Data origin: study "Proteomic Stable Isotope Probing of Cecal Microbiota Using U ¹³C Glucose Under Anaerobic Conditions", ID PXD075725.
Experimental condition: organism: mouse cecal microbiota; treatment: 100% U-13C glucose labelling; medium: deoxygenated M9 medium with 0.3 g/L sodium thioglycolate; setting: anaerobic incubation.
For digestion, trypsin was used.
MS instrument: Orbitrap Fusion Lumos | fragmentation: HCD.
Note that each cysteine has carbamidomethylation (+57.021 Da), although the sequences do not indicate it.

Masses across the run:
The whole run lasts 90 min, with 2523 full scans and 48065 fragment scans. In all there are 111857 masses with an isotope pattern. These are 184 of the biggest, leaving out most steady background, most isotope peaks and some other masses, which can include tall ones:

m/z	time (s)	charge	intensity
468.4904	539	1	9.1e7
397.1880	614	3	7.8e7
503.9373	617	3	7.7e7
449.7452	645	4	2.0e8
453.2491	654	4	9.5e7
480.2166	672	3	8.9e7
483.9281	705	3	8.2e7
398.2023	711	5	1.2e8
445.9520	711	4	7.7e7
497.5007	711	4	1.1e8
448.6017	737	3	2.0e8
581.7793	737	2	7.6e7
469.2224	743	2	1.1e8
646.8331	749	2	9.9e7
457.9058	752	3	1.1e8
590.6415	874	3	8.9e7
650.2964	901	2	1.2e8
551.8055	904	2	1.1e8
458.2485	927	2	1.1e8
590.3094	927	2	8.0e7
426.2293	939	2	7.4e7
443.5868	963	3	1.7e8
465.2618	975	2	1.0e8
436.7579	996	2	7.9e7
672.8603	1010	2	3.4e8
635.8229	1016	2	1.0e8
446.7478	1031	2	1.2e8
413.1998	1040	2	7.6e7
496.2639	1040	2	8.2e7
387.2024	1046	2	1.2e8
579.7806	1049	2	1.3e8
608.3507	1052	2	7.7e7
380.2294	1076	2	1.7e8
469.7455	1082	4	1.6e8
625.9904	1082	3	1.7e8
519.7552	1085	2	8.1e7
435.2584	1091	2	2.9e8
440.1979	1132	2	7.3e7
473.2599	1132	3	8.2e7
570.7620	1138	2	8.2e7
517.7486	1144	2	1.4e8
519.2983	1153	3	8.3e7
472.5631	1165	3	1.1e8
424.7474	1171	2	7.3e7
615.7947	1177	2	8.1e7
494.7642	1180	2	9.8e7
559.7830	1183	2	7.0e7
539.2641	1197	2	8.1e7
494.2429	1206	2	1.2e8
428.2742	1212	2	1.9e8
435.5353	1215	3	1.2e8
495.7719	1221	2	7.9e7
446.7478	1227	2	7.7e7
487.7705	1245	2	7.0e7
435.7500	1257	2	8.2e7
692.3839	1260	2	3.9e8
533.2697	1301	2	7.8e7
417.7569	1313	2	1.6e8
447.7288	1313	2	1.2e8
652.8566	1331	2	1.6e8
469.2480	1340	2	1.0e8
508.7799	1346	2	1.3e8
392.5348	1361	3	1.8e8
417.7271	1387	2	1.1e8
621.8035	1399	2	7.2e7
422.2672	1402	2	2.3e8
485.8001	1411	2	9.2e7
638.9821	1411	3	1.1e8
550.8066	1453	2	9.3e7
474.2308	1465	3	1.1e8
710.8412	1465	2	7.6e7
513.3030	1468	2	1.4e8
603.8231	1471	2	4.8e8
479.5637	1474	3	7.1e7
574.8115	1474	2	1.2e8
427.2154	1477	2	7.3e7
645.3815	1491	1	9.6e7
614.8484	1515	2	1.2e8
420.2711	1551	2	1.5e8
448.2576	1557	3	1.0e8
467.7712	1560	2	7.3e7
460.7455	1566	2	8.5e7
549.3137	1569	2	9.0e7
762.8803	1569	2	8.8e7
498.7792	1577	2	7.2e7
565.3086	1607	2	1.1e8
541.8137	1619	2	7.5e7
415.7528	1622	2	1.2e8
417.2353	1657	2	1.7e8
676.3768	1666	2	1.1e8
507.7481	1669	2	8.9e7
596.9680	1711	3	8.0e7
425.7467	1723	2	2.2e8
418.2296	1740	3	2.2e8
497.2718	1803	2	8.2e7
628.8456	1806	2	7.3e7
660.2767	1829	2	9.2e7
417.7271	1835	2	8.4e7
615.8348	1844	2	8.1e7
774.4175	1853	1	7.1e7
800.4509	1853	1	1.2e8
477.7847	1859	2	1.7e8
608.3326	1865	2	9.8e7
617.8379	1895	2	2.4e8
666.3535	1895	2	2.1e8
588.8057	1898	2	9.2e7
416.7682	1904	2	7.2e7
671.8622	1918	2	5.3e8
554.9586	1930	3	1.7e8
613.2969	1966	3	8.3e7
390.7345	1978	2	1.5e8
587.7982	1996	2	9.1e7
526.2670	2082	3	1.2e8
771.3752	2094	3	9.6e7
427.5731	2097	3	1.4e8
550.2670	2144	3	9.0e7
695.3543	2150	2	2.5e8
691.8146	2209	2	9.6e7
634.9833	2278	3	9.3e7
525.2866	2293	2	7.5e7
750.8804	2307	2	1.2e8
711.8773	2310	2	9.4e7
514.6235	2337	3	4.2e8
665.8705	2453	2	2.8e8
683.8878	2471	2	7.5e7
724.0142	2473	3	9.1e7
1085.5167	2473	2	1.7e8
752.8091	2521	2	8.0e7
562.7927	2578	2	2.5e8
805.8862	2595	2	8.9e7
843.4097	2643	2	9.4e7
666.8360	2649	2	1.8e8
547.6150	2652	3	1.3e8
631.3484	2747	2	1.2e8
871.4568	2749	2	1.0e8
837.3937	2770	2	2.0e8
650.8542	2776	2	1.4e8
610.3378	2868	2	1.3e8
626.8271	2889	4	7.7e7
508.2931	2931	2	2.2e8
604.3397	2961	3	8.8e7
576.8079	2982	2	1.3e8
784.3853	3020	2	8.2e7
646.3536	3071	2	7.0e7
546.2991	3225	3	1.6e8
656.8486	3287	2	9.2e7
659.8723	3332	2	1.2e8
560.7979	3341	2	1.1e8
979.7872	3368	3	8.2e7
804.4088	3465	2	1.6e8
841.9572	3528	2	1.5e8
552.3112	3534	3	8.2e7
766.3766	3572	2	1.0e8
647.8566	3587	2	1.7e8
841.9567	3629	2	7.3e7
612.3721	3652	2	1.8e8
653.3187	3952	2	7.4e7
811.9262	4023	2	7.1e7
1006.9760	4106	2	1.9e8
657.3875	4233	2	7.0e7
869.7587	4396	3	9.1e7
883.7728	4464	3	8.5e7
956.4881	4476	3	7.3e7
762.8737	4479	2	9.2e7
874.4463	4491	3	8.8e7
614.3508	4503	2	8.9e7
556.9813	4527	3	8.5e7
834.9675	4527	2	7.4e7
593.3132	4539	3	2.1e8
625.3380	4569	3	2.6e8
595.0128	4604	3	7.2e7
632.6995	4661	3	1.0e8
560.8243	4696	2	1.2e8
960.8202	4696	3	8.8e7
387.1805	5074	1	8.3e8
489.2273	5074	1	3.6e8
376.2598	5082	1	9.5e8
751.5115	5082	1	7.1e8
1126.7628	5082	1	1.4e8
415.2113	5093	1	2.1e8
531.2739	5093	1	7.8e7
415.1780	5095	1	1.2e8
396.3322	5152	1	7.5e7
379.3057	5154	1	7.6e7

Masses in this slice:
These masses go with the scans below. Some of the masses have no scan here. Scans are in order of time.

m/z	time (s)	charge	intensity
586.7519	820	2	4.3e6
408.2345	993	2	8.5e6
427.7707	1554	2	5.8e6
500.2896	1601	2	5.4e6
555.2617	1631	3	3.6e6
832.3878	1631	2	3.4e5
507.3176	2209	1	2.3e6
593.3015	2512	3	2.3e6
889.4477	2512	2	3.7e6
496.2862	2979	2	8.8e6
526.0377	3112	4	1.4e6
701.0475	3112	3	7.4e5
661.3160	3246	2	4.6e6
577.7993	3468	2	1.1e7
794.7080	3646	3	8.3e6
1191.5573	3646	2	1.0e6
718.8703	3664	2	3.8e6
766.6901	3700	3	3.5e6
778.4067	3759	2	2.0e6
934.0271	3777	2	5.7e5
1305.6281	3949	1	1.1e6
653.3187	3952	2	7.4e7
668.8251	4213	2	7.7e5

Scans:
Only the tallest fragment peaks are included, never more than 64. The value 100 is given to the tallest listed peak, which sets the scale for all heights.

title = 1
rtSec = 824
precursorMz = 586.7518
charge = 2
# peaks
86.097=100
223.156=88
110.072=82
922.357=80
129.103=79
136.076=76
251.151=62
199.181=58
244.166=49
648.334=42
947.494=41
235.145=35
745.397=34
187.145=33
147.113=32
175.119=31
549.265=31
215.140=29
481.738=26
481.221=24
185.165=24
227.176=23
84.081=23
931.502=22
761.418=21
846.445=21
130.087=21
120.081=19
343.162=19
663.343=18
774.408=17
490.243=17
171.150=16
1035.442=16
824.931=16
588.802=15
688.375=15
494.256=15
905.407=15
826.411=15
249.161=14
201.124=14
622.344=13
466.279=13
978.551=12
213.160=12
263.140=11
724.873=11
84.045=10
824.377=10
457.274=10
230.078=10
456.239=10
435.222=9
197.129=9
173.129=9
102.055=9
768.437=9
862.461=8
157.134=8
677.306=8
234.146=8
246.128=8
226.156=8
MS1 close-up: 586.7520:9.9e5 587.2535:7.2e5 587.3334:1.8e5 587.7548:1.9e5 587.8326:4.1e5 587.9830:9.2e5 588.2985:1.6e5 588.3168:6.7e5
Best hit: HISDDDWER, probability 98%
Assigned peaks: imm E-H2O = 84.045; imm L/I = 86.097; imm E = 102.055; imm H = 110.072; y1 = 175.119; a2 = 223.156; b2 = 251.151; y3 = 490.243; y7 = 922.357; y8 = 1035.442

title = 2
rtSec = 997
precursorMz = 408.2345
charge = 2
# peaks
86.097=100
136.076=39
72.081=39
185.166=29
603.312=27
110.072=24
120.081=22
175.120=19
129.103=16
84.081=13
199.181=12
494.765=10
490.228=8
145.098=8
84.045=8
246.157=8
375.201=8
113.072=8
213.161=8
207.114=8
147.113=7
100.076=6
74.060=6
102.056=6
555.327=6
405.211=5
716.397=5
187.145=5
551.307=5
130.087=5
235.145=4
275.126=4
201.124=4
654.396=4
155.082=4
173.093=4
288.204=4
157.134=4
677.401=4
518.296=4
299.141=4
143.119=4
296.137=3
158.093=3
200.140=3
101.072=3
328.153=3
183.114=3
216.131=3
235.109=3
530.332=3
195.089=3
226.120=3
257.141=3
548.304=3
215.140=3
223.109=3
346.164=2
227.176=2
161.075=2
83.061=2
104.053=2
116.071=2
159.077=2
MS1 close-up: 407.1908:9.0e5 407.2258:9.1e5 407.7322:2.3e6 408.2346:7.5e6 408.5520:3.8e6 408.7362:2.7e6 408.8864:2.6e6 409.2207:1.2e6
Best hit: VLLDEAR, probability 98%
Assigned peaks: imm V = 72.081; imm E-H2O = 84.045; imm L/I = 86.097; imm E = 102.056; y1-NH3 = 158.093; y1 = 175.120; a2 = 185.166; internal LL-CO = 199.181; b2 = 213.161; internal LL = 227.176; y2 = 246.157; y3 = 375.201; y4 = 490.228; y5 = 603.312; y6 = 716.397

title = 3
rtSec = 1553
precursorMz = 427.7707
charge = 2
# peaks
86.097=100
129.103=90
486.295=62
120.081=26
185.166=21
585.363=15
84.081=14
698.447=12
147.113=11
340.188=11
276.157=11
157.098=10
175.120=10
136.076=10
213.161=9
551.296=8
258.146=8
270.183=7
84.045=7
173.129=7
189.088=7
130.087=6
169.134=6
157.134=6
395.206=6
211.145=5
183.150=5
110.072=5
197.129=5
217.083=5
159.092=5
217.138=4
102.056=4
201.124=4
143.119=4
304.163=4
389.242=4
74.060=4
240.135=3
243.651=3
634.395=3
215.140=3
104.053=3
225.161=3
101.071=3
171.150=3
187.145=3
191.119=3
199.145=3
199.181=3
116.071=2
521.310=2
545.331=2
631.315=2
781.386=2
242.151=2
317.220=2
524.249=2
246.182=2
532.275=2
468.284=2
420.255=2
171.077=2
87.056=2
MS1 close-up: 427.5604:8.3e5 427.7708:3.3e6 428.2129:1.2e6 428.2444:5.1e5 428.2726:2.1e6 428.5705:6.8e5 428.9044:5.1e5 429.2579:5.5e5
Best hit: GVIVPLEK, probability 95%
Assigned peaks: imm E-H2O = 84.045; imm K-NH3 = 84.081; imm L/I = 86.097; imm E = 102.056; a2 = 129.103; y1-NH3 = 130.087; y1 = 147.113; b2 = 157.098; internal VP-CO = 169.134; internal PL-CO = 183.150; internal VI-CO = 185.166; internal VP = 197.129; internal PL = 211.145; internal VI = 213.161; y4++ = 243.651; y2-H2O = 258.146; b3 = 270.183; y2 = 276.157; internal PLE = 340.188; y3 = 389.242; y4-H2O = 468.284; y4 = 486.295; y5 = 585.363; y6 = 698.447

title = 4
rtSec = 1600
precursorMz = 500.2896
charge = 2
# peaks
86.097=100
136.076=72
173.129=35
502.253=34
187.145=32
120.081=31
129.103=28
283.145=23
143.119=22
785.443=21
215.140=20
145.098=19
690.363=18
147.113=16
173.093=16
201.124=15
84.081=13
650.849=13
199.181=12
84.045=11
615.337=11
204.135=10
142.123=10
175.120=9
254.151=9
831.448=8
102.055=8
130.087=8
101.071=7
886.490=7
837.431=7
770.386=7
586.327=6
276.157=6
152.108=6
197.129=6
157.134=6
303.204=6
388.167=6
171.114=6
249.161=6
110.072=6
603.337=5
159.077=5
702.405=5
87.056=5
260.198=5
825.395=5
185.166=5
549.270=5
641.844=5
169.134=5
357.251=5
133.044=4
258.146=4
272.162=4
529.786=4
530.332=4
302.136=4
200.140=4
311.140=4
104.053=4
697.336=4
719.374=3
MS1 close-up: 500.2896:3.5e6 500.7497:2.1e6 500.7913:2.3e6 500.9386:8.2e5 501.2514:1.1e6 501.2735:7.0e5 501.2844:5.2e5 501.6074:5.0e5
Best hit: LTGIIPEEK, probability 99%
Assigned peaks: imm E-H2O = 84.045; imm K-NH3 = 84.081; imm L/I = 86.097; imm E = 102.055; y1-H2O = 129.103; y1-NH3 = 130.087; y1 = 147.113; a2 = 187.145; b2-H2O = 197.129; b2 = 215.140; b3-H2O = 254.151; y2-H2O = 258.146; b3 = 272.162; y2 = 276.157; y4 = 502.253; y5 = 615.337; y7 = 785.443; y8 = 886.490

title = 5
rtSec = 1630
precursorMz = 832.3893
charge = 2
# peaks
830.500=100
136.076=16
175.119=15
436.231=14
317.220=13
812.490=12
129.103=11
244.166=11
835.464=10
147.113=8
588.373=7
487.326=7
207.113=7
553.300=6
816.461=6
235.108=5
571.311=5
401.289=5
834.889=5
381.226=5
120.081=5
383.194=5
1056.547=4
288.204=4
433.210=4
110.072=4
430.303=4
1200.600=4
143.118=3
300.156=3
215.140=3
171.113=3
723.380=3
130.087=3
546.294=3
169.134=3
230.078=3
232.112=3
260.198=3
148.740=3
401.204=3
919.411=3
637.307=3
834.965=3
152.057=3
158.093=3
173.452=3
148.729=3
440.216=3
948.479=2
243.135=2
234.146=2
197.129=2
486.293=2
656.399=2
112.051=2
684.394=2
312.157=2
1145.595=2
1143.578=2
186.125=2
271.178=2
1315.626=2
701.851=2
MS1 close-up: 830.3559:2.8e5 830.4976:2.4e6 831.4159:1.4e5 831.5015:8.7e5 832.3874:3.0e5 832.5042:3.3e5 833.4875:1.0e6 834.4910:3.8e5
Best hit: YANDGSGYLDNIHPK, probability 99%
Assigned peaks: imm H = 110.072; y1-H2O = 129.103; y1-NH3 = 130.087; imm Y = 136.076; y1 = 147.113; a2 = 207.113; b2 = 235.108; y2 = 244.166; y3 = 381.226; y6 = 723.380; y9 = 1056.547; y10 = 1143.578; y11 = 1200.600; y12 = 1315.626

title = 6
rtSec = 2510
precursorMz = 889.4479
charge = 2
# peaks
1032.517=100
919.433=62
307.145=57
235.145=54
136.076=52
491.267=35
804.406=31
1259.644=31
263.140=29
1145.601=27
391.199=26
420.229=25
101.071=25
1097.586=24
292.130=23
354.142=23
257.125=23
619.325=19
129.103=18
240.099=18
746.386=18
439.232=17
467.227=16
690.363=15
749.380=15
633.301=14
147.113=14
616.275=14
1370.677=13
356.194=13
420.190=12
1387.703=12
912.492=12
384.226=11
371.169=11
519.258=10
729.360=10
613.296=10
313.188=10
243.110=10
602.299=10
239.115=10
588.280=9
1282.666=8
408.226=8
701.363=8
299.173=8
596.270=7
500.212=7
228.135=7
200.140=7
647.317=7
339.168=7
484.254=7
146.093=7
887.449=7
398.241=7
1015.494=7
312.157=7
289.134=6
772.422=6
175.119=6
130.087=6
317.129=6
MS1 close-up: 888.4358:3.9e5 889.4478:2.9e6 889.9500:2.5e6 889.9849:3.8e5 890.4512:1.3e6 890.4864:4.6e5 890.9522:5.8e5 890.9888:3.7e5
Best hit: VYQQNIIDNAQALCK, probability 99%
Assigned peaks: imm Q = 101.071; y1-H2O = 129.103; y1-NH3 = 130.087; imm Y = 136.076; y1 = 147.113; internal NI-CO = 200.140; internal NI = 228.135; a2 = 235.145; internal QN = 243.110; internal QQ = 257.125; b2 = 263.140; y2-H2O = 289.134; internal YQ = 292.130; y2 = 307.145; internal QAL = 313.188; internal QNI = 356.194; internal QQN = 371.169; internal AQAL = 384.226; b3 = 391.199; internal YQQ = 420.190; y3 = 420.229; internal QQNI = 484.254; y4 = 491.267; b4 = 519.258; y5-NH3 = 602.299; b5-NH3 = 616.275; y5 = 619.325; b5 = 633.301; y6 = 690.363; b6-NH3 = 729.360; b6 = 746.386; y13-H2O++ = 749.380; y7 = 804.406; y8 = 919.433; y9-NH3 = 1015.494; y9 = 1032.517; y10 = 1145.601; y11 = 1259.644; y12-NH3 = 1370.677; y12 = 1387.703

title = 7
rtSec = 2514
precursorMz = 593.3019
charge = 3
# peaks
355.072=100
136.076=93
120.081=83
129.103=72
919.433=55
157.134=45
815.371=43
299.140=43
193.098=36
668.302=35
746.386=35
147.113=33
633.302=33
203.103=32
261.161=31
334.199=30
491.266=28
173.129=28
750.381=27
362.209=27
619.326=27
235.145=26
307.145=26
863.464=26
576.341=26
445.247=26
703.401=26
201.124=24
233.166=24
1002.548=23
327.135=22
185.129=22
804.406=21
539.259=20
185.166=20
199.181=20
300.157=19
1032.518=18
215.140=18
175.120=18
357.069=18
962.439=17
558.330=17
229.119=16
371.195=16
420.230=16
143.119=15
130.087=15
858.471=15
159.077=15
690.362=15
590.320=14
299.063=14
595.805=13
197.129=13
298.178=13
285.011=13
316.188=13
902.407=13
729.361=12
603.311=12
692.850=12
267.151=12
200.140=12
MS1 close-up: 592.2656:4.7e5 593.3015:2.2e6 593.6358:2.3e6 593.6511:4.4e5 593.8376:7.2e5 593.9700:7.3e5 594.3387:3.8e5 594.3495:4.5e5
Same neutral mass as scan 6, in a different charge state and at about the same time. The peaks in common include that scan's y2, y3, y4, y5, y6, y7, y8 and y9.
Best hit: VYQQNIIDNAQALCK, probability 99%
Assigned peaks: y1-H2O = 129.103; y1-NH3 = 130.087; imm Y = 136.076; y1 = 147.113; a2 = 235.145; y2 = 307.145; y3 = 420.230; y4 = 491.266; y5 = 619.326; b5 = 633.302; y6 = 690.362; b6-NH3 = 729.361; b6 = 746.386; y7 = 804.406; y8-NH3 = 902.407; y8 = 919.433; y9 = 1032.518

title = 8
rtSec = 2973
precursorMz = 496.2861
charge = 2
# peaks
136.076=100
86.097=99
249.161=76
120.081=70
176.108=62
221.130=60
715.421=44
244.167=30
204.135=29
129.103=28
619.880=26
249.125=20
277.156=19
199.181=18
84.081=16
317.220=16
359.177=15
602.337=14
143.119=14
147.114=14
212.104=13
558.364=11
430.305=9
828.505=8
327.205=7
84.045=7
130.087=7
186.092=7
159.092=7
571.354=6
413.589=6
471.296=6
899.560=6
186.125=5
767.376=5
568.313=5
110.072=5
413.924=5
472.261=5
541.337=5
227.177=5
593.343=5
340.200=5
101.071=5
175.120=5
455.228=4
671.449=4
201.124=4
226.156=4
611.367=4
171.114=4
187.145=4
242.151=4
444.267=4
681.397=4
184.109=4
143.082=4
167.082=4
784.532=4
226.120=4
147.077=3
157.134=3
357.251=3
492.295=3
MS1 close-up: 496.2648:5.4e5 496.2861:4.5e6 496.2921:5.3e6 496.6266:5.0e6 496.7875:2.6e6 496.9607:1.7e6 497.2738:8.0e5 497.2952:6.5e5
Best hit: YLLMNLPK, probability 99%
Assigned peaks: imm K-NH3 = 84.081; imm L/I = 86.097; y1-H2O = 129.103; y1-NH3 = 130.087; imm Y = 136.076; y1 = 147.114; internal LL-CO = 199.181; y2-H2O = 226.156; internal LL = 227.177; y2 = 244.167; a2 = 249.161; b2 = 277.156; y3 = 357.251; internal LMN = 359.177; y4 = 471.296; internal LLMN = 472.261; y5 = 602.337; y6 = 715.421; y7 = 828.505
Apparently also in the isolation window: FTPNKDLIQIIGK (3+), giving y2 = 204.135; b2 = 249.125; y3 = 317.220; y4 = 430.305; y5 = 558.364; y6 = 671.449; y7 = 784.532; y8 = 899.560

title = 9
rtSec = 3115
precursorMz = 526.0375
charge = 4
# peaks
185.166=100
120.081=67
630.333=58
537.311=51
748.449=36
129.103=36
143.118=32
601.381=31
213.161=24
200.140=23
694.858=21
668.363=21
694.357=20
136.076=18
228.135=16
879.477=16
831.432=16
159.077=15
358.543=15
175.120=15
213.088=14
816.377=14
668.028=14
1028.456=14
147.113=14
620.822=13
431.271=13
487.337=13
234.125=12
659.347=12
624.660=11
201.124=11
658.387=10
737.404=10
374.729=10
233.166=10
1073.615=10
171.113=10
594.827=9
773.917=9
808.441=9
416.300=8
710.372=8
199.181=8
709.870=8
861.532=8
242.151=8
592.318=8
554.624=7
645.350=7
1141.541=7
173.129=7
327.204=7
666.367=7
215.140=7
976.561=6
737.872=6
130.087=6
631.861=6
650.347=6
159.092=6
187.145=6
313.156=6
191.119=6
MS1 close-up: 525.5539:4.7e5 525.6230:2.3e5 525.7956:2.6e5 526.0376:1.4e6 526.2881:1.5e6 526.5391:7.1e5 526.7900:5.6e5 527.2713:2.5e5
Best hit: VINLDKESEPDIFNAIKR, probability 99%
Assigned peaks: imm F = 120.081; y1 = 175.120; a2 = 185.166; y3-NH3++ = 200.140; internal PD = 213.088; b2 = 213.161; internal IN = 228.135; b3 = 327.204; y9+++ = 358.543; y6++ = 374.729; y3 = 416.300; y7++ = 431.271; y4 = 487.337; y9++ = 537.311; y14+++ = 554.624; y15+++ = 592.318; y5 = 601.381; y16+++ = 630.333; y11++ = 645.350; y17+++ = 668.028; y17+++ iso1 = 668.363; y12++ = 709.870; y12++ iso1 = 710.372; y6 = 748.449; y13++ = 773.917; y14++ = 831.432; y7 = 861.532; y8 = 976.561; y9 = 1073.615

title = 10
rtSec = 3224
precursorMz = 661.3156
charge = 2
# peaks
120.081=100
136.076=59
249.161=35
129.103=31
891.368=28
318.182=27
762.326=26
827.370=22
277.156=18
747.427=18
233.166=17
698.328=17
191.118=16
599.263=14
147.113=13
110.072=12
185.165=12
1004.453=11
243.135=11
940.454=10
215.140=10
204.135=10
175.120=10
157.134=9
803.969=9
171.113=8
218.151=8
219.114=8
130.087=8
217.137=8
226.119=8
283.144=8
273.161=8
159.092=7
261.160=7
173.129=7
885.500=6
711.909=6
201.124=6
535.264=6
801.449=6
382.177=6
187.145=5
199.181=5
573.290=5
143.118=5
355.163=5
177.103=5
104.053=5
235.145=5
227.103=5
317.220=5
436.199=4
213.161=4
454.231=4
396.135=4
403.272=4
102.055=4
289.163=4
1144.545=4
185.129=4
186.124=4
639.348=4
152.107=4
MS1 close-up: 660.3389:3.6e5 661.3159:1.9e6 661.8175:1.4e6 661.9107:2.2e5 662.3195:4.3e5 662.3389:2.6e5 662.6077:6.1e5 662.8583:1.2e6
Best hit: LGFLEYYM[+15.9949]NR, probability 99%
Assigned peaks: imm E = 102.055; imm M = 104.053; imm F = 120.081; imm Y = 136.076; a2 = 143.118; b2 = 171.113; y1 = 175.120; y2 = 289.163; b3 = 318.182; y3 = 436.199; y4-CH4SO = 535.264; y4 = 599.263; y5-CH4SO = 698.328; y5 = 762.326; y6-CH4SO = 827.370; y6 = 891.368; y7-CH4SO = 940.454; y7 = 1004.453; y9-CH4SO = 1144.545

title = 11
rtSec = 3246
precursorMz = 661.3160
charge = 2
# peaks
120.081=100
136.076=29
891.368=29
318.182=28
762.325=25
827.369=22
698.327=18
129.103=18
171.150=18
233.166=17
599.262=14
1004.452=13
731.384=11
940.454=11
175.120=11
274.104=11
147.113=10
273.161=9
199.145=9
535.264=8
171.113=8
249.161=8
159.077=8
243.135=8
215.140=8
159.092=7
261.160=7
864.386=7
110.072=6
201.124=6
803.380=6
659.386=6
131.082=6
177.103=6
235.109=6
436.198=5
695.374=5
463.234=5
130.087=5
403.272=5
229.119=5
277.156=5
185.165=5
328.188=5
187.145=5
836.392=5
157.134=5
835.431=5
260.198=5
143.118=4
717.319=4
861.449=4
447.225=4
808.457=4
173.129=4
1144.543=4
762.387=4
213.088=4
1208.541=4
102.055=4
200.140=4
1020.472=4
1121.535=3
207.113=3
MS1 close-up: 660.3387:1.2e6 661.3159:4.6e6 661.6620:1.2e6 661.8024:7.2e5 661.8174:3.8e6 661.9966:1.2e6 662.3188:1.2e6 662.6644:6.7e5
The same precursor as scan 10 and at about the same time. Shared peaks include scan 10's b2, b3, y1, y3, y4, y5, y6 and y7.
Best hit: LGFLEYYM[+15.9949]NR, probability 99%
Assigned peaks: imm E = 102.055; imm F = 120.081; imm Y = 136.076; a2 = 143.118; b2 = 171.113; y1 = 175.120; internal LE-CO = 215.140; internal FL-CO = 233.166; internal LE = 243.135; internal FL = 261.160; b3 = 318.182; y3 = 436.198; internal GFLE = 447.225; y4-CH4SO = 535.264; y4 = 599.262; y5-CH4SO = 698.327; y5 = 762.325; y6-CH4SO = 827.369; y6 = 891.368; y7-CH4SO = 940.454; y7 = 1004.452; y9-CH4SO = 1144.543; y9 = 1208.541

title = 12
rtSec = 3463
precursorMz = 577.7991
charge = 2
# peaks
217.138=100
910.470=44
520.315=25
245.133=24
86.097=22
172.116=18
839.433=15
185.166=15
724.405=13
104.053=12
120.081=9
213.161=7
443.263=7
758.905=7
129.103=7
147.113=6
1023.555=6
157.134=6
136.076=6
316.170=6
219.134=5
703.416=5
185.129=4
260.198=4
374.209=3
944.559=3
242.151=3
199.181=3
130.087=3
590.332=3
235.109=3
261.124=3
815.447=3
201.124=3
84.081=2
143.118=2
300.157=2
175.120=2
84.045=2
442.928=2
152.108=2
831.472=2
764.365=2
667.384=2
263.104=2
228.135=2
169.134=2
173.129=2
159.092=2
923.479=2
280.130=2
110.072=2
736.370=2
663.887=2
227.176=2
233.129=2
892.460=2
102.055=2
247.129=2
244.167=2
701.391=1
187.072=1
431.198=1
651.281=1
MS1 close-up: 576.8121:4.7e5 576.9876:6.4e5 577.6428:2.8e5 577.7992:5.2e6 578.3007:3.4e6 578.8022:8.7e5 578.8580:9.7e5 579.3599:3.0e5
Best hit: MLADGFPYLK, probability 99%
Assigned peaks: imm K-NH3 = 84.081; imm L/I = 86.097; imm M = 104.053; imm F = 120.081; y1-H2O = 129.103; y1-NH3 = 130.087; imm Y = 136.076; y1 = 147.113; internal LA-CO = 157.134; internal LA = 185.129; internal AD = 187.072; a2 = 217.138; internal PY-CO = 233.129; b2 = 245.133; y2 = 260.198; internal PY = 261.124; internal LAD = 300.157; b3 = 316.170; internal PYL = 374.209; b4 = 431.198; y4 = 520.315; y5 = 667.384; y6 = 724.405; y7 = 839.433; y8-H2O = 892.460; y8 = 910.470; y9 = 1023.555

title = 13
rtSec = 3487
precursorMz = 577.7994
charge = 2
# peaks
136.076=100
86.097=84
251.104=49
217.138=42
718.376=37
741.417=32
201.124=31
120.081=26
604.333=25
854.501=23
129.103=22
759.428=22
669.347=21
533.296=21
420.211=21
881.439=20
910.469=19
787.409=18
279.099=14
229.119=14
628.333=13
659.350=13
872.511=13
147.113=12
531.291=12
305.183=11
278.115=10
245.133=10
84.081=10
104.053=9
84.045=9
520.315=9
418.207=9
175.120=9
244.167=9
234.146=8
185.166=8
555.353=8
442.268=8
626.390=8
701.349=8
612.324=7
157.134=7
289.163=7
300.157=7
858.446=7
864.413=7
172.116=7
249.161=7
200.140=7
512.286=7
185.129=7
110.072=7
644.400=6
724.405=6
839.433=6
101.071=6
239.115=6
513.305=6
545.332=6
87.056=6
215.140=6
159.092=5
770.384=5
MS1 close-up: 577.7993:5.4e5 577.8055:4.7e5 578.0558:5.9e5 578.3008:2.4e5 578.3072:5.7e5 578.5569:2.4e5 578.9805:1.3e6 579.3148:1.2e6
Same precursor as scan 12 and at about the same time. Recurring here: that scan's b2, y1, y4, y6, y7 and y8.
Best hit: MLADGFPYLK, probability 99%
Assigned peaks: imm K-NH3 = 84.081; imm L/I = 86.097; imm M = 104.053; imm F = 120.081; y1-H2O = 129.103; imm Y = 136.076; y1 = 147.113; a2 = 217.138; b2 = 245.133; internal LAD = 300.157; y9++ = 512.286; y4 = 520.315; y6 = 724.405; y7 = 839.433; y8 = 910.469
Apparently also in the isolation window: RPDKDAQLVAENIAQQLENR (4+), giving y1 = 175.120; y2 = 289.163; y3 = 418.207; y4 = 531.291; y5 = 659.350; y6 = 787.409; y7 = 858.446

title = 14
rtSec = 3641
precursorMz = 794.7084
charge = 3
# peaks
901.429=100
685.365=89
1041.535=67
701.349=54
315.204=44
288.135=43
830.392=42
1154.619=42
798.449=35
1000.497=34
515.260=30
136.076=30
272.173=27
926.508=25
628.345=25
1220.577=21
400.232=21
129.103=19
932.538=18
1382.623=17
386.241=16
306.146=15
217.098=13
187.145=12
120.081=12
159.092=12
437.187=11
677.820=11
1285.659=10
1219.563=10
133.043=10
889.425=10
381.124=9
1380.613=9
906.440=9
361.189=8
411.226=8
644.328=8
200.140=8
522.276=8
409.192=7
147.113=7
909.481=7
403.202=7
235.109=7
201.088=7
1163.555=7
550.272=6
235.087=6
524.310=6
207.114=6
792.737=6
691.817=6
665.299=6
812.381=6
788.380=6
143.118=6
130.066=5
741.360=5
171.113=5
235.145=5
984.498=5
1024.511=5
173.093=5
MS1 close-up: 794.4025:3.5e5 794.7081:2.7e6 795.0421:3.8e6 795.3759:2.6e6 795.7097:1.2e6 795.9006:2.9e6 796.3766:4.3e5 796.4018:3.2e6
Best hit: AKEWICTICGYVAEGEEAPAK, probability 99%
Assigned peaks: y1-H2O = 129.103; imm C(cam) = 133.043; imm Y = 136.076; internal VA-CO = 143.118; y1 = 147.113; imm W = 159.092; internal VA = 171.113; internal AE-CO = 173.093; b2 = 200.140; internal AE = 201.088; y3 = 315.204; internal CGY = 381.124; y4 = 386.241; b4 = 515.260; b5 = 628.345; y6 = 644.328; b11++ = 691.817; y7 = 701.349; b6 = 788.380; y8-H2O = 812.381; y8 = 830.392; b7 = 889.425; y9 = 901.429; b8-H2O = 984.498; y10 = 1000.497; y11 = 1163.555; b10 = 1219.563; y12 = 1220.577; y13 = 1380.613; b11 = 1382.623

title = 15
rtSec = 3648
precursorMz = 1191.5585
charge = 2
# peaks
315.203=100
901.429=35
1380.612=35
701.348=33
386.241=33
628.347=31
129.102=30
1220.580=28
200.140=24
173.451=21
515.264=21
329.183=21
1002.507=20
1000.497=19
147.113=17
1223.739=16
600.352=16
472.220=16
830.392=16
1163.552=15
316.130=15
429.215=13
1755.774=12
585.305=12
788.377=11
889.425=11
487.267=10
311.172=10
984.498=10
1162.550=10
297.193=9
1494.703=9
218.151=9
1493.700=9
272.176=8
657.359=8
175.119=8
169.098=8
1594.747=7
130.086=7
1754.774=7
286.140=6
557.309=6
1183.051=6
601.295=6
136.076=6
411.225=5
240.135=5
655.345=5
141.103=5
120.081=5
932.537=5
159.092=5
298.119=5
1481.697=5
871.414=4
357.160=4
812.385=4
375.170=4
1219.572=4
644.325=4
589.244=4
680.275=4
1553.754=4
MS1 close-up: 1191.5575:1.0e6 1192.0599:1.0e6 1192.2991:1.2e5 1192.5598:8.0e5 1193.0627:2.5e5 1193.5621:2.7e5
The same neutral mass as scan 14, in a different charge state and at about the same time. The peaks in common include scan 14's y6, y7, y8, y9, y10, y11, y12 and y13.
Best hit: AKEWICTICGYVAEGEEAPAK, probability 99%
Assigned peaks: y1-H2O = 129.102; y1-NH3 = 130.086; imm Y = 136.076; internal AP-CO = 141.103; y1 = 147.113; imm W = 159.092; internal AP = 169.098; b2 = 200.140; y2 = 218.151; internal APA = 240.135; y3-H2O = 297.193; internal EW-H2O = 298.119; b3-H2O = 311.172; y3 = 315.203; internal EW = 316.130; b3 = 329.183; internal ICT-H2O = 357.160; internal ICT = 375.170; y4 = 386.241; internal EWI = 429.215; a4 = 487.267; b4 = 515.264; internal KEWI = 557.309; internal EWIC = 589.244; a5 = 600.352; b5 = 628.347; y6 = 644.325; y7 = 701.348; b6 = 788.377; y8-H2O = 812.385; y8 = 830.392; b7-H2O = 871.414; b7 = 889.425; y9 = 901.429; b8-H2O = 984.498; y10 = 1000.497; b8 = 1002.507; b9 = 1162.550; y11 = 1163.552; precursor-NH3++ = 1183.051; b10 = 1219.572; y12 = 1220.580; y13 = 1380.612; b12 = 1481.697; y14 = 1493.700; y14 iso1 = 1494.703; y15 = 1594.747; y16 = 1754.774; y16 iso1 = 1755.774

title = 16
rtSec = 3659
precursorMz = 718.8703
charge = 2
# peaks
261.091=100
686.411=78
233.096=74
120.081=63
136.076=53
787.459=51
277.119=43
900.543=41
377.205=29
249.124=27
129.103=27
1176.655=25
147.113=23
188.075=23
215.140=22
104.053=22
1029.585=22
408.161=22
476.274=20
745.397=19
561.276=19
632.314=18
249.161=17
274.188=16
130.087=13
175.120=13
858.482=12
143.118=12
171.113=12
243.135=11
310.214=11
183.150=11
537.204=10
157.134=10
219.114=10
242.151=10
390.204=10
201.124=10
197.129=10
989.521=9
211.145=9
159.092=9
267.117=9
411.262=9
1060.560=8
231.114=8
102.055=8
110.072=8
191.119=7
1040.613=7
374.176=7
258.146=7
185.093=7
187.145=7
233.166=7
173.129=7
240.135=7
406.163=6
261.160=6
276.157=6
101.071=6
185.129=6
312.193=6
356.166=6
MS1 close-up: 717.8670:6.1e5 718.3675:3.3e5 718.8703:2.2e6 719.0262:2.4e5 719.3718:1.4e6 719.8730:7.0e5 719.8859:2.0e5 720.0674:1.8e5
Best hit: MEFEITPIVTEK, probability 99%
Assigned peaks: imm E = 102.055; imm M = 104.053; imm F = 120.081; y1-H2O = 129.103; y1-NH3 = 130.087; y1 = 147.113; internal VT-CO = 173.129; internal PI-CO = 183.150; internal IT-CO = 187.145; internal IT-H2O = 197.129; internal VT = 201.124; internal PI = 211.145; internal IT = 215.140; a2 = 233.096; internal EI = 243.135; internal EF-CO = 249.124; y2-H2O = 258.146; b2 = 261.091; y2 = 276.157; internal EF = 277.119; internal PIV = 310.214; internal ITP = 312.193; y3 = 377.205; internal FEI = 390.204; internal EFE = 406.163; b3 = 408.161; internal TPIV = 411.262; y4 = 476.274; b4 = 537.204; y6 = 686.411; y7 = 787.459; y8 = 900.543; y9 = 1029.585; y10 = 1176.655
Apparently also in the isolation window: EMLAMILAGGQGSR (2+), giving y1 = 175.120; b3 = 374.176; y6 = 561.276; y7 = 632.314; y8 = 745.397; y9 = 858.482; y10 = 989.521; y11 = 1060.560

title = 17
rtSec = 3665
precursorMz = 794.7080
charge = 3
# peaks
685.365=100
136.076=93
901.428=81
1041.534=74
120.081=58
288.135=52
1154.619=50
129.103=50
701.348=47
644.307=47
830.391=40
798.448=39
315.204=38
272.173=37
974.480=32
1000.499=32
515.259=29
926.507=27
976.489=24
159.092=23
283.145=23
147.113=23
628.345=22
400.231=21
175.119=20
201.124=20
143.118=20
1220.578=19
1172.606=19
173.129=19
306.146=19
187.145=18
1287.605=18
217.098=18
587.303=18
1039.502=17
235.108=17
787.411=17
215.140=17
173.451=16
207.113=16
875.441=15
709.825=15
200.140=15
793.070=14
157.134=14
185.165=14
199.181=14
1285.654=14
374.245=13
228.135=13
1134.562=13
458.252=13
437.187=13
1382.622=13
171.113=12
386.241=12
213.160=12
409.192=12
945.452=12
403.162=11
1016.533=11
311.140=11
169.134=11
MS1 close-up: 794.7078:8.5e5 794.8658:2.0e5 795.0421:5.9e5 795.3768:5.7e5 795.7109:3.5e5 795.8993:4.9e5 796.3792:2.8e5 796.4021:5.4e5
The same neutral mass as scan 15, at another charge and at about the same time. The peaks in common include scan 15's y1, y3, y4, y7, y8, y9, y10 and y12.
Best hit: AKEWICTICGYVAEGEEAPAK, probability 99%
Assigned peaks: y1-H2O = 129.103; imm Y = 136.076; y1 = 147.113; imm W = 159.092; b2 = 200.140; y2-NH3 = 201.124; y3 = 315.204; y4 = 386.241; b4 = 515.259; b5 = 628.345; y7 = 701.348; y8 = 830.391; y9 = 901.428; y10 = 1000.499; y12 = 1220.578; b11 = 1382.622

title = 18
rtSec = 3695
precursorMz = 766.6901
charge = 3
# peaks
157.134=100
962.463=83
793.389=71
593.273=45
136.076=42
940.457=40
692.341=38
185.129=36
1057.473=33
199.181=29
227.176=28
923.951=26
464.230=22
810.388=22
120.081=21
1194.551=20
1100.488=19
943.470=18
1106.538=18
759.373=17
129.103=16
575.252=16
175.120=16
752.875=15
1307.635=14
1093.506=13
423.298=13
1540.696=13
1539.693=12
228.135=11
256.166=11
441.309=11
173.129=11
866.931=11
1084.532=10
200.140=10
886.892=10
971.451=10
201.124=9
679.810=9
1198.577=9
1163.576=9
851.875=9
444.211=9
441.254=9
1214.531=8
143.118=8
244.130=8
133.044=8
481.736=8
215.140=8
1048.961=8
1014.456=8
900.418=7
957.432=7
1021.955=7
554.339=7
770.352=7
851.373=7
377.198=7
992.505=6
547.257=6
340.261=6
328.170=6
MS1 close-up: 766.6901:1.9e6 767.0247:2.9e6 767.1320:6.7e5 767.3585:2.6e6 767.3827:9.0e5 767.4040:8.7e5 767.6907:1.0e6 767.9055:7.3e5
Best hit: AIAEDKMPDLNCFTVESAMR, probability 99%
Assigned peaks: imm F = 120.081; imm C(cam) = 133.044; a2 = 157.134; internal TV-CO = 173.129; y1 = 175.120; b2 = 185.129; internal LN-CO = 200.140; internal TV = 201.124; internal LN = 228.135; internal DK = 244.130; b3 = 256.166; y3 = 377.198; internal AEDK = 444.211; y4 = 464.230; y5 = 593.273; b12++ = 679.810; y6 = 692.341; b7 = 759.373; y13++ = 770.352; y7 = 793.389; y8 = 940.457; y16++ = 957.432; b9 = 971.451; y17++ = 1021.955; y18-NH3++ = 1048.961; y18++ = 1057.473; b10 = 1084.532; y9 = 1100.488; b11 = 1198.577; y10 = 1214.531; y13 = 1539.693; y13 iso1 = 1540.696

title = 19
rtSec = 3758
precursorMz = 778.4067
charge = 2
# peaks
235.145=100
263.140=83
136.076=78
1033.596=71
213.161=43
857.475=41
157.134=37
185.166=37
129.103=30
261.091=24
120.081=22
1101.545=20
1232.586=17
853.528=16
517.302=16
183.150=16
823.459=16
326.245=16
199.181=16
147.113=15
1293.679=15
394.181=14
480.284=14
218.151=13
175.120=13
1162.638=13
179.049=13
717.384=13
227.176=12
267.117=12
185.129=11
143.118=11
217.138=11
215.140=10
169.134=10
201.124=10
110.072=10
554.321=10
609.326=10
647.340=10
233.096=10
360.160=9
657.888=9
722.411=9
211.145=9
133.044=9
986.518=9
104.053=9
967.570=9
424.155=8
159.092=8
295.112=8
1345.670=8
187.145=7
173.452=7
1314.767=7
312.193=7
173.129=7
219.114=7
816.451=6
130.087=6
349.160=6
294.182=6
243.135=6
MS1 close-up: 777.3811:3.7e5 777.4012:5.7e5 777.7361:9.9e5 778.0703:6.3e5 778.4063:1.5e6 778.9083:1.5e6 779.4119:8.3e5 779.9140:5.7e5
Best hit: VYMEPLTLEYVAK, probability 99%
Assigned peaks: imm M = 104.053; y1-H2O = 129.103; y1-NH3 = 130.087; imm Y = 136.076; y1 = 147.113; internal PL-CO = 183.150; internal LT-CO = 187.145; y2-NH3 = 201.124; internal PL = 211.145; internal LT = 215.140; y2 = 218.151; internal ME-CO = 233.096; a2 = 235.145; internal LE = 243.135; internal ME = 261.091; b2 = 263.140; internal YM-CO = 267.117; internal PLT-H2O = 294.182; internal YM = 295.112; internal PLT = 312.193; b3 = 394.181; internal YME = 424.155; y4 = 480.284; y9++ = 517.302; internal PLTLE = 554.321; y5 = 609.326; y11++ = 647.340; internal PLTLEY = 717.384; y6 = 722.411; y7 = 823.459; y9 = 1033.596; y10 = 1162.638; y11 = 1293.679

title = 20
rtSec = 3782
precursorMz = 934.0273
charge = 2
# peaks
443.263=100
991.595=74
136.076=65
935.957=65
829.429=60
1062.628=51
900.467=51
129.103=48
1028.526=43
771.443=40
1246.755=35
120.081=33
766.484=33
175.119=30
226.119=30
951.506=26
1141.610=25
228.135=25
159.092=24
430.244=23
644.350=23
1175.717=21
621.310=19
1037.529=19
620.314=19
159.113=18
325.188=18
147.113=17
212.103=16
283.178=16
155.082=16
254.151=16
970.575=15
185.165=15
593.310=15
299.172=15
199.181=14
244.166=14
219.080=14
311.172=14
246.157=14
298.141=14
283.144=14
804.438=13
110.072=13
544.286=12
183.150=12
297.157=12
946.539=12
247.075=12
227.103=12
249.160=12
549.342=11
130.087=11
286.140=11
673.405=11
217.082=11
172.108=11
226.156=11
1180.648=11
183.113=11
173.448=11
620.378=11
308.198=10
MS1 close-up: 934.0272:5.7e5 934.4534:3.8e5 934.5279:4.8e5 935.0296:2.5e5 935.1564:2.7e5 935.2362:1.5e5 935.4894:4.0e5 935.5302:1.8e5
Best hit: FYGPGVAIAPQPLLPQAK, probability 90%
Assigned peaks: imm F = 120.081; y1-H2O = 129.103; y1-NH3 = 130.087; imm Y = 136.076; y1 = 147.113; internal GPG = 212.103; internal GVA = 228.135; internal PGV = 254.151; a2 = 283.144; internal APQ = 297.157; internal GPGV = 311.172; internal PGVA = 325.188; y4 = 443.263; internal PQPLL = 549.342; a6 = 593.310; internal PLLPQA = 620.378; b6 = 621.310; y7 = 766.484; y9 = 991.595; y10 = 1062.628; y11 = 1175.717; y12 = 1246.755

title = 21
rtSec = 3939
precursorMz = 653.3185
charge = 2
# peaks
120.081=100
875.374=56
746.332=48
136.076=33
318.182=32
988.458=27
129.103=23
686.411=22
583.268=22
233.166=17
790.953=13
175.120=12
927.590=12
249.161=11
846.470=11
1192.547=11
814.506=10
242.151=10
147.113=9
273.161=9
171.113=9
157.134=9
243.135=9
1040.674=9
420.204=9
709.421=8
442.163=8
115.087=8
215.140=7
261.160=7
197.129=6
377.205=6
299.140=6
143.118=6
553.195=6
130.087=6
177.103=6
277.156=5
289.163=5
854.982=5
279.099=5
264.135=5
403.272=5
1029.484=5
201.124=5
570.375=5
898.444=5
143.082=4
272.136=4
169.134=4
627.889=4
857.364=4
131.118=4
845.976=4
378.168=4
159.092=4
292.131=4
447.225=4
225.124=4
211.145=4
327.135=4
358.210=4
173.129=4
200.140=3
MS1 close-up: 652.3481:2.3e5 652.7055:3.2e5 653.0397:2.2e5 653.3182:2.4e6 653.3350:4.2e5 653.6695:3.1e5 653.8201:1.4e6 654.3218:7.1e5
Relative to scan 10, this peptide measures about 15.99 Da lighter. The peaks in common include that scan's b2, b3, y1 and y2. Moved by the same mass: scan 10's y3 to 420.204, y4 to 583.268, y5 to 746.332, y6 to 875.374, y7 to 988.458.
Best hit: LGFLEYYMNR, probability 99%
Assigned peaks: imm F = 120.081; imm Y = 136.076; a2 = 143.118; b2 = 171.113; y1 = 175.120; internal LE-CO = 215.140; internal LE-H2O = 225.124; internal FL-CO = 233.166; internal LE = 243.135; internal FL = 261.160; y2-NH3 = 272.136; y2 = 289.163; internal YY-CO = 299.140; b3 = 318.182; internal YY = 327.135; y3 = 420.204; internal GFLE = 447.225; y4 = 583.268; y5 = 746.332; y6-H2O = 857.364; y6 = 875.374; y7 = 988.458; y9 = 1192.547

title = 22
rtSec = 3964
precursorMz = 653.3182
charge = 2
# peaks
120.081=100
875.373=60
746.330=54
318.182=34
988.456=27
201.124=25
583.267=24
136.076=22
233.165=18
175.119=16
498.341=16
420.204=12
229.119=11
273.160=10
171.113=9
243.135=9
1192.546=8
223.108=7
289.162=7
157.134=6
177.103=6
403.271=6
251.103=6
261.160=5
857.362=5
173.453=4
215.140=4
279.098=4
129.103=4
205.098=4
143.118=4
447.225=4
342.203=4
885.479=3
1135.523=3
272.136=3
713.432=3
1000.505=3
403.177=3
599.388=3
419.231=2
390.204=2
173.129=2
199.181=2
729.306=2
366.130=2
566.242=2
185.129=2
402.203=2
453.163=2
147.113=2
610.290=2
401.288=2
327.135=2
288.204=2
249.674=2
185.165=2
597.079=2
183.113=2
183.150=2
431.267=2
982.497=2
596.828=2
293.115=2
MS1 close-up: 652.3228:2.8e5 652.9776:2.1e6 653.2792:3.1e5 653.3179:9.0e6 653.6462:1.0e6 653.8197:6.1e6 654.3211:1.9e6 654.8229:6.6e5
Same precursor as scan 21 and at about the same time. Shared peaks include scan 21's y1, y2, y3, y4, y5, y6, y7 and y9.
Best hit: LGFLEYYMNR, probability 99%
Assigned peaks: imm F = 120.081; imm Y = 136.076; a2 = 143.118; b2 = 171.113; y1 = 175.119; internal GF-CO = 177.103; internal GF = 205.098; internal LE-CO = 215.140; internal FL-CO = 233.165; internal LE = 243.135; internal FL = 261.160; y2-NH3 = 272.136; y2 = 289.162; internal EY = 293.115; b3 = 318.182; internal YY = 327.135; internal FLE = 390.204; y3-NH3 = 403.177; a4 = 403.271; y3 = 420.204; b4 = 431.267; internal GFLE = 447.225; y4-NH3 = 566.242; y4 = 583.267; y5-NH3 = 729.306; y5 = 746.330; y6-H2O = 857.362; y6 = 875.373; y7 = 988.456; y8 = 1135.523; y9 = 1192.546

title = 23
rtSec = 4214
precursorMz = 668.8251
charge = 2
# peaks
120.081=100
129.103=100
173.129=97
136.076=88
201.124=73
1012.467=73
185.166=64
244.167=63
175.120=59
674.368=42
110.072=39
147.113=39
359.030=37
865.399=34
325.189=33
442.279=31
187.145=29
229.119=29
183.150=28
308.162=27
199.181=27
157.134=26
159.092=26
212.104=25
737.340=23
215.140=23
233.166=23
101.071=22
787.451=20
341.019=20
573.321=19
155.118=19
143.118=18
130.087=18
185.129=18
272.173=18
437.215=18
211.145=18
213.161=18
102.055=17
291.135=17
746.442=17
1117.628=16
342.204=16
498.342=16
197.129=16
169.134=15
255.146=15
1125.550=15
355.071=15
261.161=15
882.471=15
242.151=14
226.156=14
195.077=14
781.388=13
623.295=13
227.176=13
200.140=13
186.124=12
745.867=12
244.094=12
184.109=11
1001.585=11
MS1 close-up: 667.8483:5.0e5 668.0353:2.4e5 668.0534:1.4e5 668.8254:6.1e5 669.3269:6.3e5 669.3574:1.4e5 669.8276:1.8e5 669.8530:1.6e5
Best hit: NPLFQNWFDR, probability 99%
Assigned peaks: imm Q = 101.071; imm F = 120.081; imm W = 159.092; y1 = 175.120; a2 = 184.109; b2-NH3 = 195.077; b2 = 212.104; b3-NH3 = 308.162; b3 = 325.189; y3 = 437.215; y4 = 623.295; y5 = 737.340; y6 = 865.399; y7 = 1012.467; y8 = 1125.550

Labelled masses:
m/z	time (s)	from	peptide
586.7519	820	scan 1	HISDDDWER
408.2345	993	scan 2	VLLDEAR
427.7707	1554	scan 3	GVIVPLEK
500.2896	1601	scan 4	LTGIIPEEK
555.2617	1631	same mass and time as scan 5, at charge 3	YANDGSGYLDNIHPK
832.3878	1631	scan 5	YANDGSGYLDNIHPK
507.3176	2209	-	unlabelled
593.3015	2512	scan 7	VYQQNIIDNAQALCK
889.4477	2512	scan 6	VYQQNIIDNAQALCK
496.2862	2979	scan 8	YLLMNLPK
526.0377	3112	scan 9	VINLDKESEPDIFNAIKR
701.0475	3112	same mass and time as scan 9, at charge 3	VINLDKESEPDIFNAIKR
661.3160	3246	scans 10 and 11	LGFLEYYM[+15.9949]NR
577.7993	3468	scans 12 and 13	MLADGFPYLK
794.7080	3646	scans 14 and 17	AKEWICTICGYVAEGEEAPAK
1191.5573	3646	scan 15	AKEWICTICGYVAEGEEAPAK
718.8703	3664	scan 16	MEFEITPIVTEK
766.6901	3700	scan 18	AIAEDKMPDLNCFTVESAMR
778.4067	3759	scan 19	VYMEPLTLEYVAK
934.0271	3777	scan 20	FYGPGVAIAPQPLLPQAK
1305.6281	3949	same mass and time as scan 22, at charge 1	LGFLEYYMNR
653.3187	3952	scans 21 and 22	LGFLEYYMNR
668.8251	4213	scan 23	NPLFQNWFDR